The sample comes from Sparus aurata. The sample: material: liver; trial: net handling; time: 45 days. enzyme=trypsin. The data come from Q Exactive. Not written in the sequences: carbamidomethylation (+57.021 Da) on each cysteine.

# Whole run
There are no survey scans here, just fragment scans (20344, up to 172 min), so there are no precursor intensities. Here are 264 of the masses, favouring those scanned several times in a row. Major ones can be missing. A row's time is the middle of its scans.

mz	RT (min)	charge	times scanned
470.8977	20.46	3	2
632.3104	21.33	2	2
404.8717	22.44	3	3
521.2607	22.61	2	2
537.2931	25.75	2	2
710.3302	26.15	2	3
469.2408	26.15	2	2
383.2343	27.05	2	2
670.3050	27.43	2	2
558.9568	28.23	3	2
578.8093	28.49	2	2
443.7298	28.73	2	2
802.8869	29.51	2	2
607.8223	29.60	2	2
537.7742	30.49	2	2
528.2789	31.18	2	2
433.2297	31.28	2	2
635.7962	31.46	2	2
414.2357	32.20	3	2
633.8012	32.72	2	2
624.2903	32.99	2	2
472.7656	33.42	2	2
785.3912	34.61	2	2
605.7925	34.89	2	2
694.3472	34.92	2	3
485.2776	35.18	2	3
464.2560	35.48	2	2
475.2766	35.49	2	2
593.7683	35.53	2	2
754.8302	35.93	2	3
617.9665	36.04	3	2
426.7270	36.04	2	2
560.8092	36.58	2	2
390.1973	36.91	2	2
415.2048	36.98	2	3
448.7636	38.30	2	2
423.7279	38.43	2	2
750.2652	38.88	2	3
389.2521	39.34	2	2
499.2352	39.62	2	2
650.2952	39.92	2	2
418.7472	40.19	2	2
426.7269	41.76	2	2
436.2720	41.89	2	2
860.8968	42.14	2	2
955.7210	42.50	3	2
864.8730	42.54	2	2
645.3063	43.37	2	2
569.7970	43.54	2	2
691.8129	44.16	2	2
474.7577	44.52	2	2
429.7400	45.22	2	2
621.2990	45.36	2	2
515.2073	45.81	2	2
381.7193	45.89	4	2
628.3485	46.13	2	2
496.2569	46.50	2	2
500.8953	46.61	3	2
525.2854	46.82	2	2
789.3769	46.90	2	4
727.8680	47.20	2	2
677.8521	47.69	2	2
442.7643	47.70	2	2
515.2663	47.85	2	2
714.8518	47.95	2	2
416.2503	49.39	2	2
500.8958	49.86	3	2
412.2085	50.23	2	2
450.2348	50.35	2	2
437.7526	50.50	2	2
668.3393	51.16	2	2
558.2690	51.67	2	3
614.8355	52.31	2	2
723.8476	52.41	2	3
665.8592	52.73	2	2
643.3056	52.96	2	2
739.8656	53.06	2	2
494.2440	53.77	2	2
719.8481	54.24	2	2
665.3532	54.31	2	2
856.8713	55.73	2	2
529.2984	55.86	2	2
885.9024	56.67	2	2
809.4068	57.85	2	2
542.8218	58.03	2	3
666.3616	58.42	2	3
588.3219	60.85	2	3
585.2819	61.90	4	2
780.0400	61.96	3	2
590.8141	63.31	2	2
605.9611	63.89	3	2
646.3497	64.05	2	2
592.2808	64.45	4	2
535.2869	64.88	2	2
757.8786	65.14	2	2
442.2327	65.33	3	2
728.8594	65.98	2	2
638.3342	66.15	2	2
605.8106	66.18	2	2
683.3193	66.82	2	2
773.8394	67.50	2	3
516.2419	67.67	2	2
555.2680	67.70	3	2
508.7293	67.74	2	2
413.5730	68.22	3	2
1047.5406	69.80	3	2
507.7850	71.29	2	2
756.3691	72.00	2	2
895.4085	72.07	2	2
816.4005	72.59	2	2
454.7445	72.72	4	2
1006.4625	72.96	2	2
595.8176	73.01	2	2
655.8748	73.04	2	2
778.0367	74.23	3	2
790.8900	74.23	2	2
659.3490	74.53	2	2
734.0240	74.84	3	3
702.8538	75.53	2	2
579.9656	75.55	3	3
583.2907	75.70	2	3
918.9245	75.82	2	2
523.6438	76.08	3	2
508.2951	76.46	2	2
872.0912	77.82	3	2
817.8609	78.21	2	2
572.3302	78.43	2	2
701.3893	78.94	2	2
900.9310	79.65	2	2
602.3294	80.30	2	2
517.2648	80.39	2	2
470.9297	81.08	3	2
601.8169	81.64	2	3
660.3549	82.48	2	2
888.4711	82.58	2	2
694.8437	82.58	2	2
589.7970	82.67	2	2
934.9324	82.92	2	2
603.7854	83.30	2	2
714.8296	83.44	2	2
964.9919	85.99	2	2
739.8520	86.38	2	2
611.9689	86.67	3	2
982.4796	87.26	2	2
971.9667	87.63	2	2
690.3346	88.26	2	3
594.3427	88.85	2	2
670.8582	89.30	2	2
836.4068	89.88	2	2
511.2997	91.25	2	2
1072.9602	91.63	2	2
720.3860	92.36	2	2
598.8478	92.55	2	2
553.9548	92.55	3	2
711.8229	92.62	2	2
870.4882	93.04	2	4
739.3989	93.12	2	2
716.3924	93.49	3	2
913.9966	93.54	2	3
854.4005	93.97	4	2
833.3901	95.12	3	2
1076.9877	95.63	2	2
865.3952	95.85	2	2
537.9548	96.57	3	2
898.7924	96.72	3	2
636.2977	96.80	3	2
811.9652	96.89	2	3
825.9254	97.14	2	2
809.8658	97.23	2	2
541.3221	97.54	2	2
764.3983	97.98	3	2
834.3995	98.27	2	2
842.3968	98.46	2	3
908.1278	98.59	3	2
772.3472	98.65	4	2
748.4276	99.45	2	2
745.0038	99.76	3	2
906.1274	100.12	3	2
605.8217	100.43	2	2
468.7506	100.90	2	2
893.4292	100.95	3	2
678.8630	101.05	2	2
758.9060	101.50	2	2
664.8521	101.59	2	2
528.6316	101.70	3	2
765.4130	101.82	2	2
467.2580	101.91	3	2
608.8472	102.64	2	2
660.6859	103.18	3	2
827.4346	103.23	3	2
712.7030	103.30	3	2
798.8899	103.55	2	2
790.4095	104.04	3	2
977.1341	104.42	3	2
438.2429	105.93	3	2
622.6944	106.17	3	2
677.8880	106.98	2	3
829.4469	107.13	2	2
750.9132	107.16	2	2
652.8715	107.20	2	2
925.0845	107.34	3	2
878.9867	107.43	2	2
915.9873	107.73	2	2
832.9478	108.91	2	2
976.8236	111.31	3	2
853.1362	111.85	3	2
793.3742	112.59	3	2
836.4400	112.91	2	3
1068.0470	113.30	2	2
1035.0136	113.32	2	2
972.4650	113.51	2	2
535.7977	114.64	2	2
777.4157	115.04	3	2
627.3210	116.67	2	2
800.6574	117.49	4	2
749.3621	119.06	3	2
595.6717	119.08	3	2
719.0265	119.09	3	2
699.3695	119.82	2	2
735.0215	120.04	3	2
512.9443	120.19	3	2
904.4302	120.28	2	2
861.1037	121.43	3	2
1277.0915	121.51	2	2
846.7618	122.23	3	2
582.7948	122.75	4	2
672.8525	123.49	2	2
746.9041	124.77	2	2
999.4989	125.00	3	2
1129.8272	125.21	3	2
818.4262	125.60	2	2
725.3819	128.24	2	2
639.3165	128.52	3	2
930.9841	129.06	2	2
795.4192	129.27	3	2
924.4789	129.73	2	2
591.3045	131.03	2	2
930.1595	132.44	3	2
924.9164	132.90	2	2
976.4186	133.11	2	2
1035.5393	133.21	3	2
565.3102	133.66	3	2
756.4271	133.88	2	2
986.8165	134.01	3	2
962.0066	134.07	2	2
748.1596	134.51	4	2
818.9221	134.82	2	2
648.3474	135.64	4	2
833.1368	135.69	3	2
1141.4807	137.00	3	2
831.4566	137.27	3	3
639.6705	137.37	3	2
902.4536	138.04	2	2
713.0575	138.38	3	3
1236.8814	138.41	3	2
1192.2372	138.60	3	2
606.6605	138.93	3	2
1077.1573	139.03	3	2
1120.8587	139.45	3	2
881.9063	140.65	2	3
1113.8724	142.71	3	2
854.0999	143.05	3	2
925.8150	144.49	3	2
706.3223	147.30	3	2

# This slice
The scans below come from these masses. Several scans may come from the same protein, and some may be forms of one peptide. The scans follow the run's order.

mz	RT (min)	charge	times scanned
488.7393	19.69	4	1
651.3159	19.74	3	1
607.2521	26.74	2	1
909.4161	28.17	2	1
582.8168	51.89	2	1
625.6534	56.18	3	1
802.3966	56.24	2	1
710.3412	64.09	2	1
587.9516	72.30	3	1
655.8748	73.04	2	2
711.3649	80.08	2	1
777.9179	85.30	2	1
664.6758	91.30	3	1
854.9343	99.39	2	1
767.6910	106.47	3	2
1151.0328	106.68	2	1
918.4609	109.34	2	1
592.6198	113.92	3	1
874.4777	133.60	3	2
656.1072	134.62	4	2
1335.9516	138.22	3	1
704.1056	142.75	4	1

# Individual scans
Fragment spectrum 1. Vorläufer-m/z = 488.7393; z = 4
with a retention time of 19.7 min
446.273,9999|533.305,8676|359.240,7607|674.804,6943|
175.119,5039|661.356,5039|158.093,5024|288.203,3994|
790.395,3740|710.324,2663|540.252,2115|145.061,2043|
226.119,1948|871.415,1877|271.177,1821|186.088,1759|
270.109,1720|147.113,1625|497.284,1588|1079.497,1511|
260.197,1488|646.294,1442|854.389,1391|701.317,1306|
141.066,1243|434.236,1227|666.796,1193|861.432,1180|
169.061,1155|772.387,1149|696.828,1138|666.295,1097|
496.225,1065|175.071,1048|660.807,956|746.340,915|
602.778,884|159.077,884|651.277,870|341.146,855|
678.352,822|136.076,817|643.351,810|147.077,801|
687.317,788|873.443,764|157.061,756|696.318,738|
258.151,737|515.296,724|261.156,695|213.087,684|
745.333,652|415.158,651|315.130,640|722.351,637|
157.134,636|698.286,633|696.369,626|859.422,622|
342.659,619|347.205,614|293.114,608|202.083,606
Sequence: SGSSNQHRPQPDGASSALR
Confidence: very high, 99%
Close rivals: none close
From: LLGL scribble cell polarity complex component 2 (LLGL2, A0A671VEN7)
Assignments: 446.273 (y4), 533.305 (y5), 359.240 (y3), 674.804 (b13^2+), 175.119 (y1), 158.093 (y1-NH3), 288.203 (y2), 710.324 (b14^2+), 540.252 (b10^2+), 145.061 (b2), 226.119 (internal-PQ), 271.177 (y2-NH3), 270.109 (internal-PDG), 1079.497 (b10), 646.294 (b12^2+), 854.389 (b8), 701.317 (b14-H2O^2+), 141.066 (internal-AS-H2O), 666.796 (b13-NH3^2+ isotope), 666.295 (b13-NH3^2+), 175.071 (internal-SS), 159.077 (internal-AS), 341.146 (internal-QPD), 643.351 (y7-H2O), 147.077 (internal-SS-CO), 873.443 (y9), 157.061 (internal-SS-H2O), 258.151 (y5-H2O^2+), 515.296 (y5-H2O), 213.087 (internal-PD), 415.158 (b5-H2O), 698.286 (b7), 202.083 (internal-SN)

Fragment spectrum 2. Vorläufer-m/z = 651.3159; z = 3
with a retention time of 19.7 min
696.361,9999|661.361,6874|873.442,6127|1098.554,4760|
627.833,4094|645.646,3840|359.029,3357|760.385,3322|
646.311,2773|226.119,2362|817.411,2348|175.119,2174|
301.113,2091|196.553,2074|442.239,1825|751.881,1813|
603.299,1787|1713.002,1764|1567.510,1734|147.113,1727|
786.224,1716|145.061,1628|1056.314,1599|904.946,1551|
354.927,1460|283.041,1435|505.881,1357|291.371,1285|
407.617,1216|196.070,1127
The same neutral mass as scan 1, in a different charge state and at about the same time. The peaks in common include scan 1's b2, y1 and y9.
Sequence: SGSSNQHRPQPDGASSALR
Confidence: very high, 99%
Close rivals: none close
From: LLGL scribble cell polarity complex component 2 (LLGL2, A0A671VEN7)
Assignments: 696.361 (y13^2+), 661.361 (y7), 873.442 (y9), 1098.554 (y11), 627.833 (y12^2+), 645.646 (p-NH3^3+), 760.385 (y14^2+), 226.119 (internal-PQ), 817.411 (y15^2+), 175.119 (y1), 301.113 (b4-H2O), 751.881 (y14-NH3^2+), 603.299 (y17^3+), 145.061 (b2)

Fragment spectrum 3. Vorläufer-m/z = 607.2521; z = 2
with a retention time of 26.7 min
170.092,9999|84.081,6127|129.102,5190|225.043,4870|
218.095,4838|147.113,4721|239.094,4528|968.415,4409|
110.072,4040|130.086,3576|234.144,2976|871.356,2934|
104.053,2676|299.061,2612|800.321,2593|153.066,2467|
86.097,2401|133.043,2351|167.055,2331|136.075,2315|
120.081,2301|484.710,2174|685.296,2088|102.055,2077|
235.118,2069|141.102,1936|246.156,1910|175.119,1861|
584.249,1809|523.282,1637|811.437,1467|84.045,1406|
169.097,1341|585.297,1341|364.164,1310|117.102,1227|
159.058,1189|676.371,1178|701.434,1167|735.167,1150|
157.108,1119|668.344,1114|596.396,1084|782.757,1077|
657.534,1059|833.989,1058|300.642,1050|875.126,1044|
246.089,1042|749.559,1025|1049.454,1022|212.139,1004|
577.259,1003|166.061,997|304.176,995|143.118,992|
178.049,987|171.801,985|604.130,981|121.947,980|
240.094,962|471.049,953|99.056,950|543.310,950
Sequence: NMPADTGYGCK
Confidence: very high, 99%
Close rivals: none close
From: AMP deaminase (AMPD2, A0A671TWI6)
Assignments: 84.081 (imm(K-NH3)), 129.102 (y1-H2O), 218.095 (a2), 147.113 (y1), 968.415 (y9), 130.086 (y1-NH3), 871.356 (y8), 104.053 (imm(M)), 800.321 (y7), 133.043 (imm(C(cam))), 136.075 (imm(Y)), 484.710 (y9^2+), 685.296 (y6), 584.249 (y5), 364.164 (y3), 246.089 (b2)

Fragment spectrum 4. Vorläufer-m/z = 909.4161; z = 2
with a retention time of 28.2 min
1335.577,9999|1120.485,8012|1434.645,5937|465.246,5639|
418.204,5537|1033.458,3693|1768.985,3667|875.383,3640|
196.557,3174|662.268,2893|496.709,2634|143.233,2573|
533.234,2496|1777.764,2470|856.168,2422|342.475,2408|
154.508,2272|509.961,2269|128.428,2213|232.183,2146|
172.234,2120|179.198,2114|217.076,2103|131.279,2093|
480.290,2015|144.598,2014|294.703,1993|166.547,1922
Sequence: GPAGTVSQSSANVEDGEGR
Confidence: high, 90%
Close rivals: none close
From: GRB10 interacting GYF protein 1 (GIGYF1, A0A671UWX5)
Assignments: 1335.577 (y13), 1120.485 (y11), 1434.645 (y14), 465.246 (b6-H2O), 418.204 (y4), 1033.458 (y10), 875.383 (y8), 662.268 (y6), 533.234 (y5)

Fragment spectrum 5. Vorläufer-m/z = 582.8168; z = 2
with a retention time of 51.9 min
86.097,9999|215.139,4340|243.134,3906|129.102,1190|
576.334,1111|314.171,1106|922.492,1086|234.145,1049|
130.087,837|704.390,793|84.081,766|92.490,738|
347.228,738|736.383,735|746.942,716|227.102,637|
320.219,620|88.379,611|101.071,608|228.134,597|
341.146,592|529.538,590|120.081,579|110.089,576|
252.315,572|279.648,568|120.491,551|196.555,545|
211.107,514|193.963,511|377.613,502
Sequence: IEAFQTQISK
Confidence: very high, 99%
Close rivals: none close
From: Proteasome activator complex subunit 1 (PSME1, A0A671VJZ2)
Assignments: 86.097 (imm(L/I)), 215.139 (a2), 243.134 (b2), 129.102 (y1-H2O), 576.334 (y5), 314.171 (b3), 922.492 (y8), 234.145 (y2), 130.087 (y1-NH3), 704.390 (y6), 84.081 (imm(K-NH3)), 347.228 (y3), 101.071 (imm(Q)), 120.081 (imm(F))

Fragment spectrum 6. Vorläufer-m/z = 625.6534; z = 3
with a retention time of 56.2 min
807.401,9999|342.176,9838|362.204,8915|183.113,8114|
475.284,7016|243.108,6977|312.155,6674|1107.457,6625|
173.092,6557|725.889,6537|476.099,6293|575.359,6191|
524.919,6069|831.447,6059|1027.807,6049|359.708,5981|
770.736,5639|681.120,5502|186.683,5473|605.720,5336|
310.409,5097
Sequence: NQVTAVTADGSEQVINTK
Confidence: high, 90%
Close rivals: none close
From: Dihydrolipoyl dehydrogenase (DLD, A0A671UEK6)
Assignments: 342.176 (b3), 362.204 (y3), 475.284 (y4), 243.108 (b2), 173.092 (y3-NH3^2+), 831.447 (y7)

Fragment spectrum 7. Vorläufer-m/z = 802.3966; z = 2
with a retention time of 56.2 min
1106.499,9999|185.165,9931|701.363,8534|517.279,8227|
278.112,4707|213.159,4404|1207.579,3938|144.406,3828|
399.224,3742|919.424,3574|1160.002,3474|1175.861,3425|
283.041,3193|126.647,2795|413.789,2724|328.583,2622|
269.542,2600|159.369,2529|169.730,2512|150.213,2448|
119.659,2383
Sequence: VIGEVTSGCPSPCLK
Confidence: high, 90%
Close rivals: none close
From: Aminomethyltransferase (AMT, A0A671YXI7)
Assignments: 1106.499 (y10), 185.165 (a2), 701.363 (y6), 517.279 (y4), 213.159 (b2), 399.224 (b4)

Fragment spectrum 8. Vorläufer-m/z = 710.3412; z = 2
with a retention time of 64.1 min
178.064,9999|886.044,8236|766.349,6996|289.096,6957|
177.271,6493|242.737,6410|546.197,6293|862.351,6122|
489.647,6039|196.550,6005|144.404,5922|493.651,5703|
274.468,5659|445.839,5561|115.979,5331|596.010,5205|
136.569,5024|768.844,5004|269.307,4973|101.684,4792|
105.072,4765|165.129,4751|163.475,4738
Sequence: CQQEIDTVLEGK
Confidence: low, 60%
Close rivals: none close
From: Cytochrome P450 2F2-like (LOC115585903, A0A671VJE1), if the peptide is right
Assignments: 289.096 (b2), 546.197 (b4)

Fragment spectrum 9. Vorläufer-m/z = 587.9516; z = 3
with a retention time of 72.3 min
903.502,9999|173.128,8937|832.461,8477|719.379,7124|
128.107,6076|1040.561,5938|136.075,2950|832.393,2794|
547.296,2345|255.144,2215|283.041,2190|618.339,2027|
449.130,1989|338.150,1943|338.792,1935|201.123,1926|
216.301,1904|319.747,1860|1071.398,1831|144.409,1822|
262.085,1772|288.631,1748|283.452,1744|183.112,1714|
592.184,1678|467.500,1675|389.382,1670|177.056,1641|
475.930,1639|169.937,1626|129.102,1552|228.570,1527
Sequence: VTTCMEHALTAQFPR
Confidence: very high, 99%
Close rivals: none close
From: Retinol dehydrogenase 1 (rdh1, A0A671YT31)
Assignments: 903.502 (y8), 173.128 (a2), 832.461 (y7), 719.379 (y6), 1040.561 (y9), 547.296 (y4), 255.144 (y2-NH3), 618.339 (y5), 201.123 (b2), 262.085 (internal-TC), 183.112 (b2-H2O)

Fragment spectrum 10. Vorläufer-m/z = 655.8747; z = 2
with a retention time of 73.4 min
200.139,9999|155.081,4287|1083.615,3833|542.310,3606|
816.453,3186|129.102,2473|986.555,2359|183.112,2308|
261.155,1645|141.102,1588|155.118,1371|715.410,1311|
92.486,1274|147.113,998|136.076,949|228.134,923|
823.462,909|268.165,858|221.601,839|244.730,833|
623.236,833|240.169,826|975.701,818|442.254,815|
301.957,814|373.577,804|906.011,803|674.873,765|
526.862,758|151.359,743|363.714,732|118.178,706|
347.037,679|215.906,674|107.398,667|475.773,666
Sequence: NIPGITLQNVNK
Confidence: very high, 99%
Close rivals: none close
From: Ribosomal protein L4 (RPL4, A0A671VF19)
Assignments: 200.139 (a2), 155.081 (internal-PG), 1083.615 (y10), 542.310 (y10^2+), 816.453 (y7), 129.102 (y1-H2O), 986.555 (y9), 261.155 (y2), 715.410 (y6), 147.113 (y1), 228.134 (b2), 268.165 (internal-IPG)

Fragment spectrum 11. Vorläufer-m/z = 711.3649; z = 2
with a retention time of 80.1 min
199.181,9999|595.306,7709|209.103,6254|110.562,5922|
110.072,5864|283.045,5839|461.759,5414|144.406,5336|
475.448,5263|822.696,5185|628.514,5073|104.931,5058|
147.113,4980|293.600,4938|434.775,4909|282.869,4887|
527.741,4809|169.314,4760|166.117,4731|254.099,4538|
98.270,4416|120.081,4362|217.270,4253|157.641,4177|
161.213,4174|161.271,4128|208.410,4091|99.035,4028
Sequence: unknown

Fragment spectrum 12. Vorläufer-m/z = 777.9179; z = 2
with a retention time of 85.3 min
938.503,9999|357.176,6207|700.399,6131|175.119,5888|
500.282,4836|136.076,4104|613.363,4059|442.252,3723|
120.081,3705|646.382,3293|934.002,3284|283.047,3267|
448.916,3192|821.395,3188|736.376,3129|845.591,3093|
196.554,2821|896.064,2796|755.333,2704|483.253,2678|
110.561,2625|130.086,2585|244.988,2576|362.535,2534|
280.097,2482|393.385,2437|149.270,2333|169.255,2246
Sequence: LNEFITHSLPLDR
Confidence: very high, 99%
Close rivals: none close
From: Alcohol dehydrogenase 5-like (LOC115569221, A0A671YHK2)
Assignments: 938.503 (y8), 357.176 (b3), 700.399 (y6), 175.119 (y1), 500.282 (y4), 613.363 (y5), 120.081 (imm(F)), 483.253 (y4-NH3)

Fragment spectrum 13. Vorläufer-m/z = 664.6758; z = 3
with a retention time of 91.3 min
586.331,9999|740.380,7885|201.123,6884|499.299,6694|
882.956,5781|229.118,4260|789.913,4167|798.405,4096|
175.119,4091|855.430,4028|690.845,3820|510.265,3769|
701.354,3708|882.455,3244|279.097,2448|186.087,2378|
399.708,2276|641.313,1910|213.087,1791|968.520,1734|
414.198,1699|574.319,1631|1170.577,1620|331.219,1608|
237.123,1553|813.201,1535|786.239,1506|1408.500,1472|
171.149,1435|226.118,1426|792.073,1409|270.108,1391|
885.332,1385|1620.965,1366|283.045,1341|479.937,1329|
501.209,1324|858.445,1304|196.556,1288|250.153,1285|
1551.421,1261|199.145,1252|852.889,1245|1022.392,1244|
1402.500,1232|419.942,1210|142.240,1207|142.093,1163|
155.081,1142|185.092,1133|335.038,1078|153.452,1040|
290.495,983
Sequence: DLGQVVVFDATNTTAERR
Confidence: high, 90%
Close rivals: none close
From: 6-phosphofructo-2-kinase/fructose-2, 6-bisphosphatase (Q9YGX7)
Assignments: 740.380 (y13^2+), 201.123 (a2), 882.956 (y16^2+ isotope), 229.118 (b2), 789.913 (y14^2+), 175.119 (y1), 690.845 (y12^2+), 510.265 (y9^2+), 882.455 (y16^2+), 641.313 (y11^2+), 414.198 (b4), 331.219 (y2)

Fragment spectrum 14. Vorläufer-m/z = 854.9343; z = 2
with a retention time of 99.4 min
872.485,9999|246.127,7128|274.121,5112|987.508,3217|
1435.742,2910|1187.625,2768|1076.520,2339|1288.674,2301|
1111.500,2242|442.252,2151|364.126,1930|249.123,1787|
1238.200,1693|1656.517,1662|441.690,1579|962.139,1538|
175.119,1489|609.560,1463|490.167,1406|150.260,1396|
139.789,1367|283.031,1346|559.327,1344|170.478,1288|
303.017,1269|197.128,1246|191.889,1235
Sequence: CIFTTVDPETGVITR
Confidence: high, 90%
Close rivals: none close
From: Mitochondrial amidoxime reducing component 1 (marc1, A0A671WUN7)
Assignments: 872.485 (y8), 246.127 (a2), 274.121 (b2), 987.508 (y9), 1435.742 (y13), 1187.625 (y11), 1288.674 (y12), 249.123 (internal-FT), 175.119 (y1)

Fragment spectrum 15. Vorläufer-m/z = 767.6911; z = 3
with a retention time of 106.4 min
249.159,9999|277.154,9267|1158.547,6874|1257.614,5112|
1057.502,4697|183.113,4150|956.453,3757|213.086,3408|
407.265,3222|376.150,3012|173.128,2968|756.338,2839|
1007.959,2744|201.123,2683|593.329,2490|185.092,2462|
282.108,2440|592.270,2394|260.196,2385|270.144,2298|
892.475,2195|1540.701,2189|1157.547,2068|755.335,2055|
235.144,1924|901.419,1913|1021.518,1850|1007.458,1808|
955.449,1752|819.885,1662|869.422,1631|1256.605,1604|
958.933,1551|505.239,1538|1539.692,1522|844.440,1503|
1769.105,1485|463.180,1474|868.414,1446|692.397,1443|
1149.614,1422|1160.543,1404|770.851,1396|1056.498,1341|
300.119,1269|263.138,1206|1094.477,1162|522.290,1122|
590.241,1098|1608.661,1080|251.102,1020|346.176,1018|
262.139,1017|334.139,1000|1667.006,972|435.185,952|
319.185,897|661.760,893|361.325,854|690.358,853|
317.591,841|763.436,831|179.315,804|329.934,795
Sequence: LSSPDYVDCDKEEAVADFLK
Confidence: very high, 99%
Close rivals: none close
From: 6-phosphofructo-2-kinase/fructose-2, 6-bisphosphatase (Q9YGX7)
Assignments: 183.113 (b2-H2O), 407.265 (y3), 376.150 (internal-PDY), 173.128 (a2), 1007.959 (y17^2+ isotope), 201.123 (b2), 593.329 (y5), 282.108 (internal-SPD-H2O), 260.196 (y2), 270.144 (b3-H2O), 892.475 (y8), 1540.701 (y13 isotope), 901.419 (y15^2+), 1021.518 (y9), 1007.458 (y17^2+), 819.885 (y14^2+), 958.933 (y16^2+), 1539.692 (y13), 463.180 (internal-SPDY), 692.397 (y6), 1149.614 (y10), 300.119 (internal-SPD), 522.290 (y4), 590.241 (internal-PDYVD), 334.139 (internal-ADF), 763.436 (y7)
Probably co-isolated: LYVTTSLYSGWDK (2+, m/z 766.89): 262.139 (y2), 277.154 (b2), 505.239 (y4), 592.270 (y5), 755.335 (y6), 868.414 (y7), 955.449 (y8), 1056.498 (y9), 1157.547 (y10)

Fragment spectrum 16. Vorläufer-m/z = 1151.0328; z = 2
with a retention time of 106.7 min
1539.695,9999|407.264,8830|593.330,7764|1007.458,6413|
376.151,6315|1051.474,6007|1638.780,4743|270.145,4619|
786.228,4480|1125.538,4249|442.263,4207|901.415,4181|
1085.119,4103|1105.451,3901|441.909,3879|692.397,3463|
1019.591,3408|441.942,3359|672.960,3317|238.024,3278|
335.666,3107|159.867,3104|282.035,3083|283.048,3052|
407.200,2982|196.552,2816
The same neutral mass as scan 15, in a different charge state and at about the same time. Recurring here: that scan's y3, y5, y6, y13, y15^2+ and y17^2+.
Sequence: LSSPDYVDCDKEEAVADFLK
Confidence: high, 90%
Close rivals: none close
From: 6-phosphofructo-2-kinase/fructose-2, 6-bisphosphatase (Q9YGX7)
Assignments: 1539.695 (y13), 407.264 (y3), 593.330 (y5), 1007.458 (y17^2+), 376.151 (internal-PDY), 1638.780 (y14), 270.145 (b3-H2O), 901.415 (y15^2+), 692.397 (y6)

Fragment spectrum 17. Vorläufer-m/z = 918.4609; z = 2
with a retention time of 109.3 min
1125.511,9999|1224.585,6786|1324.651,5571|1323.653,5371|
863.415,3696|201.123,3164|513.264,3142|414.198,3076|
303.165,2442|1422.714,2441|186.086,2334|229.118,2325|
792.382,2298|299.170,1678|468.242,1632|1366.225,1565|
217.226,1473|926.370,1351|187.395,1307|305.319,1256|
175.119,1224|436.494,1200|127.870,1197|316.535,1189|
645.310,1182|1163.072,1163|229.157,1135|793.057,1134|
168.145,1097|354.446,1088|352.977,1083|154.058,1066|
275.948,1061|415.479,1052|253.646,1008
Relative to scan 13, the neutral mass is about 156.10 Da lighter. Shared peaks include that scan's b2, b4 and y1.
Sequence: DLGQVVVFDATNTTAER
Confidence: very high, 99%
Close rivals: none close
From: 6-phosphofructo-2-kinase/fructose-2, 6-bisphosphatase (Q9YGX7)
Assignments: 1125.511 (y10), 1224.585 (y11), 1324.651 (y12 isotope), 1323.653 (y12), 863.415 (y8), 201.123 (a2), 513.264 (b5), 414.198 (b4), 1422.714 (y13), 186.086 (internal-GQ), 229.118 (b2), 792.382 (y7), 299.170 (internal-LGQ), 175.119 (y1)

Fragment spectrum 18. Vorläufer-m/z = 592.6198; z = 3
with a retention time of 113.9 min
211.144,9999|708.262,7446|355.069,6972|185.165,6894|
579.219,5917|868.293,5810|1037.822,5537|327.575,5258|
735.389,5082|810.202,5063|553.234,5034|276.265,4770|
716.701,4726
Sequence: VIPLFLPQCEECDR
Confidence: low, 60%
Close rivals: none close
From: Alcohol dehydrogenase 5-like (LOC115569221, A0A671YHK2), if the peptide is right
Assignments: 708.262 (y5), 185.165 (a2), 579.219 (y4), 868.293 (y6)

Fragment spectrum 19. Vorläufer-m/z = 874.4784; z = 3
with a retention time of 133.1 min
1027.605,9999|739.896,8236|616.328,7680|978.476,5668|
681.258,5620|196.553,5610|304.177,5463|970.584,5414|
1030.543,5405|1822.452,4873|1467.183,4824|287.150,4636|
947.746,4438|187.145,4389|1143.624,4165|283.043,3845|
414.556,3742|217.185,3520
Sequence: FRPFPLVLGHEGAGIVESVGPDVTK
Confidence: high, 90%
Close rivals: none close
From: Alcohol dehydrogenase 5-like (LOC115569221, A0A671YHK2)
Assignments: 1027.605 (b9), 739.896 (b14^2+), 616.328 (y6), 304.177 (b2), 970.584 (b8), 1030.543 (y10), 287.150 (b2-NH3), 1143.624 (y11)

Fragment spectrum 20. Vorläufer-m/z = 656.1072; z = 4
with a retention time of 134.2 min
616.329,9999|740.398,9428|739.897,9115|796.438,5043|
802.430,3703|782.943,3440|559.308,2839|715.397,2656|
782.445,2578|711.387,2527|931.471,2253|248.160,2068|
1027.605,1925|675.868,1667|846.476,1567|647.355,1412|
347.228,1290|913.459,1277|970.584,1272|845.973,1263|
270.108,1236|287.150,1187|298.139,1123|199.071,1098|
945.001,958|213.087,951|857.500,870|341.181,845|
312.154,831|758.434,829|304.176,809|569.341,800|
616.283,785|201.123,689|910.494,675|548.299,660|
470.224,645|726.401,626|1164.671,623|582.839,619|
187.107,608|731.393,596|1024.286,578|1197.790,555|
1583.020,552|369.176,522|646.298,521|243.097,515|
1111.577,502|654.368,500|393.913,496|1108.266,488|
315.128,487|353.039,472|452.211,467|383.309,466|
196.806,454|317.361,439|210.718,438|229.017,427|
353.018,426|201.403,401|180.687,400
The same neutral mass as scan 19, in a different charge state. Shared peaks include that scan's b2, b8, b9, b14^2+ and y6.
Sequence: FRPFPLVLGHEGAGIVESVGPDVTK
Confidence: very high, 99%
Close rivals: none close
From: Alcohol dehydrogenase 5-like (LOC115569221, A0A671YHK2)
Assignments: 616.329 (y6), 740.398 (b14^2+ isotope), 739.897 (b14^2+), 796.438 (b15^2+), 802.430 (y8), 559.308 (y5), 715.397 (y7), 711.387 (b13^2+), 931.471 (y9), 248.160 (y2), 1027.605 (b9), 675.868 (b12^2+), 846.476 (b16^2+ isotope), 647.355 (b11^2+), 347.228 (y3), 913.459 (y9-H2O), 970.584 (b8), 845.973 (b16^2+), 270.108 (internal-GPD), 287.150 (b2-NH3), 945.001 (b18-H2O^2+), 213.087 (internal-PD), 857.500 (b7), 341.181 (internal-SVGP), 312.154 (internal-PDV), 758.434 (b6), 304.176 (b2), 201.123 (internal-VT), 910.494 (b17^2+), 548.299 (b4), 1164.671 (b10), 582.839 (b10^2+), 187.107 (internal-SV), 369.176 (internal-VGPD), 315.128 (internal-EGAG)

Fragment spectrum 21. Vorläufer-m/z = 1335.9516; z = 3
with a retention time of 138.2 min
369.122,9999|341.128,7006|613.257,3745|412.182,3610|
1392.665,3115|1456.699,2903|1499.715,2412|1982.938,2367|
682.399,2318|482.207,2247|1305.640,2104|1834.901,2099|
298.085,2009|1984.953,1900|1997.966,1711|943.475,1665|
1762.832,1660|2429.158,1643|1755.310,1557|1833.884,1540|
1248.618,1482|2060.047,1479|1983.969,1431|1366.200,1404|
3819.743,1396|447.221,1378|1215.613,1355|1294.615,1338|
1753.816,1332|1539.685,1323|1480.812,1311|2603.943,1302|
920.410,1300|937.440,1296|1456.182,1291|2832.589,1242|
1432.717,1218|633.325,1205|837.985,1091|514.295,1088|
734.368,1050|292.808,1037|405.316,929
Sequence: unknown

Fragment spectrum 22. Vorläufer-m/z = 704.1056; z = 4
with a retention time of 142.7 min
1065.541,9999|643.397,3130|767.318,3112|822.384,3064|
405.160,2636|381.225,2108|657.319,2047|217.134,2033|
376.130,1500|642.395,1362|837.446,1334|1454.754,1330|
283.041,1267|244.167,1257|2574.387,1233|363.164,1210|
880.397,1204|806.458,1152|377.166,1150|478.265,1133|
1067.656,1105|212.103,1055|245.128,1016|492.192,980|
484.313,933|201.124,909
Sequence: ATGAELNVLPFCSQFIPMEVIDHPK
Confidence: low, 60%
Close rivals: none close
From: Aldehyde dehydrogenase 1 family member L1 (ALDH1L1, A0A671UEE5), if the peptide is right
Assignments: 1065.541 (y9), 767.318 (internal-PFCSQF), 405.160 (internal-PFC), 381.225 (y3), 657.319 (b7), 376.130 (internal-CSQ), 837.446 (y7), 244.167 (y2), 363.164 (internal-SQF), 212.103 (b3-H2O), 492.192 (internal-PFCS)

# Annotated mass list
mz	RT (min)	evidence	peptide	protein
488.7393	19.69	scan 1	SGSSNQHRPQPDGASSALR	LLGL2
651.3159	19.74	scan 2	SGSSNQHRPQPDGASSALR	LLGL2
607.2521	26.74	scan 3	NMPADTGYGCK	AMPD2
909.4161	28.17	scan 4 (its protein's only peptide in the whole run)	GPAGTVSQSSANVEDGEGR	GIGYF1 (rests on one peptide)
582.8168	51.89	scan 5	IEAFQTQISK	PSME1
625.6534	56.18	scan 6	NQVTAVTADGSEQVINTK	DLD
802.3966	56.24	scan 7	VIGEVTSGCPSPCLK	AMT
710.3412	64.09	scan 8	CQQEIDTVLEGK (uncertain)	Cytochrome P450 2F2-like (A0A671VJE1), if the peptide is right
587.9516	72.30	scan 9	VTTCMEHALTAQFPR	rdh1
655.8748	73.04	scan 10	NIPGITLQNVNK	RPL4
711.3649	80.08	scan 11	unknown	-
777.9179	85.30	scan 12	LNEFITHSLPLDR	Alcohol dehydrogenase 5-like (A0A671YHK2)
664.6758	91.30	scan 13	DLGQVVVFDATNTTAERR	6-phosphofructo-2-kinase/fructose-2, 6-bisphosphatase (Q9YGX7)
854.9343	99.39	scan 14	CIFTTVDPETGVITR	marc1
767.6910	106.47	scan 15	LSSPDYVDCDKEEAVADFLK	6-phosphofructo-2-kinase/fructose-2, 6-bisphosphatase (Q9YGX7)
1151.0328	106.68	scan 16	LSSPDYVDCDKEEAVADFLK	6-phosphofructo-2-kinase/fructose-2, 6-bisphosphatase (Q9YGX7)
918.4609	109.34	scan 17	DLGQVVVFDATNTTAER	6-phosphofructo-2-kinase/fructose-2, 6-bisphosphatase (Q9YGX7)
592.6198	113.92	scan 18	VIPLFLPQCEECDR (uncertain)	Alcohol dehydrogenase 5-like (A0A671YHK2), if the peptide is right
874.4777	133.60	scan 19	FRPFPLVLGHEGAGIVESVGPDVTK	Alcohol dehydrogenase 5-like (A0A671YHK2)
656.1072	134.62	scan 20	FRPFPLVLGHEGAGIVESVGPDVTK	Alcohol dehydrogenase 5-like (A0A671YHK2)
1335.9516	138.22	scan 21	unknown	-
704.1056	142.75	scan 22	ATGAELNVLPFCSQFIPMEVIDHPK (uncertain)	ALDH1L1, if the peptide is right

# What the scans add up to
- Scans 12, 19 and 20: 2 peptides of Alcohol dehydrogenase 5-like (LOC115569221, A0A671YHK2). These scans cover residues 94-118 and 377-389 of its 415 residues. Scan 18 may belong here too.
- Scans 13, 15, 16 and 17: 3 peptides of 6-phosphofructo-2-kinase/fructose-2, 6-bisphosphatase (Q9YGX7). These scans cover residues 122-139 and 175-194 of its 470 residues.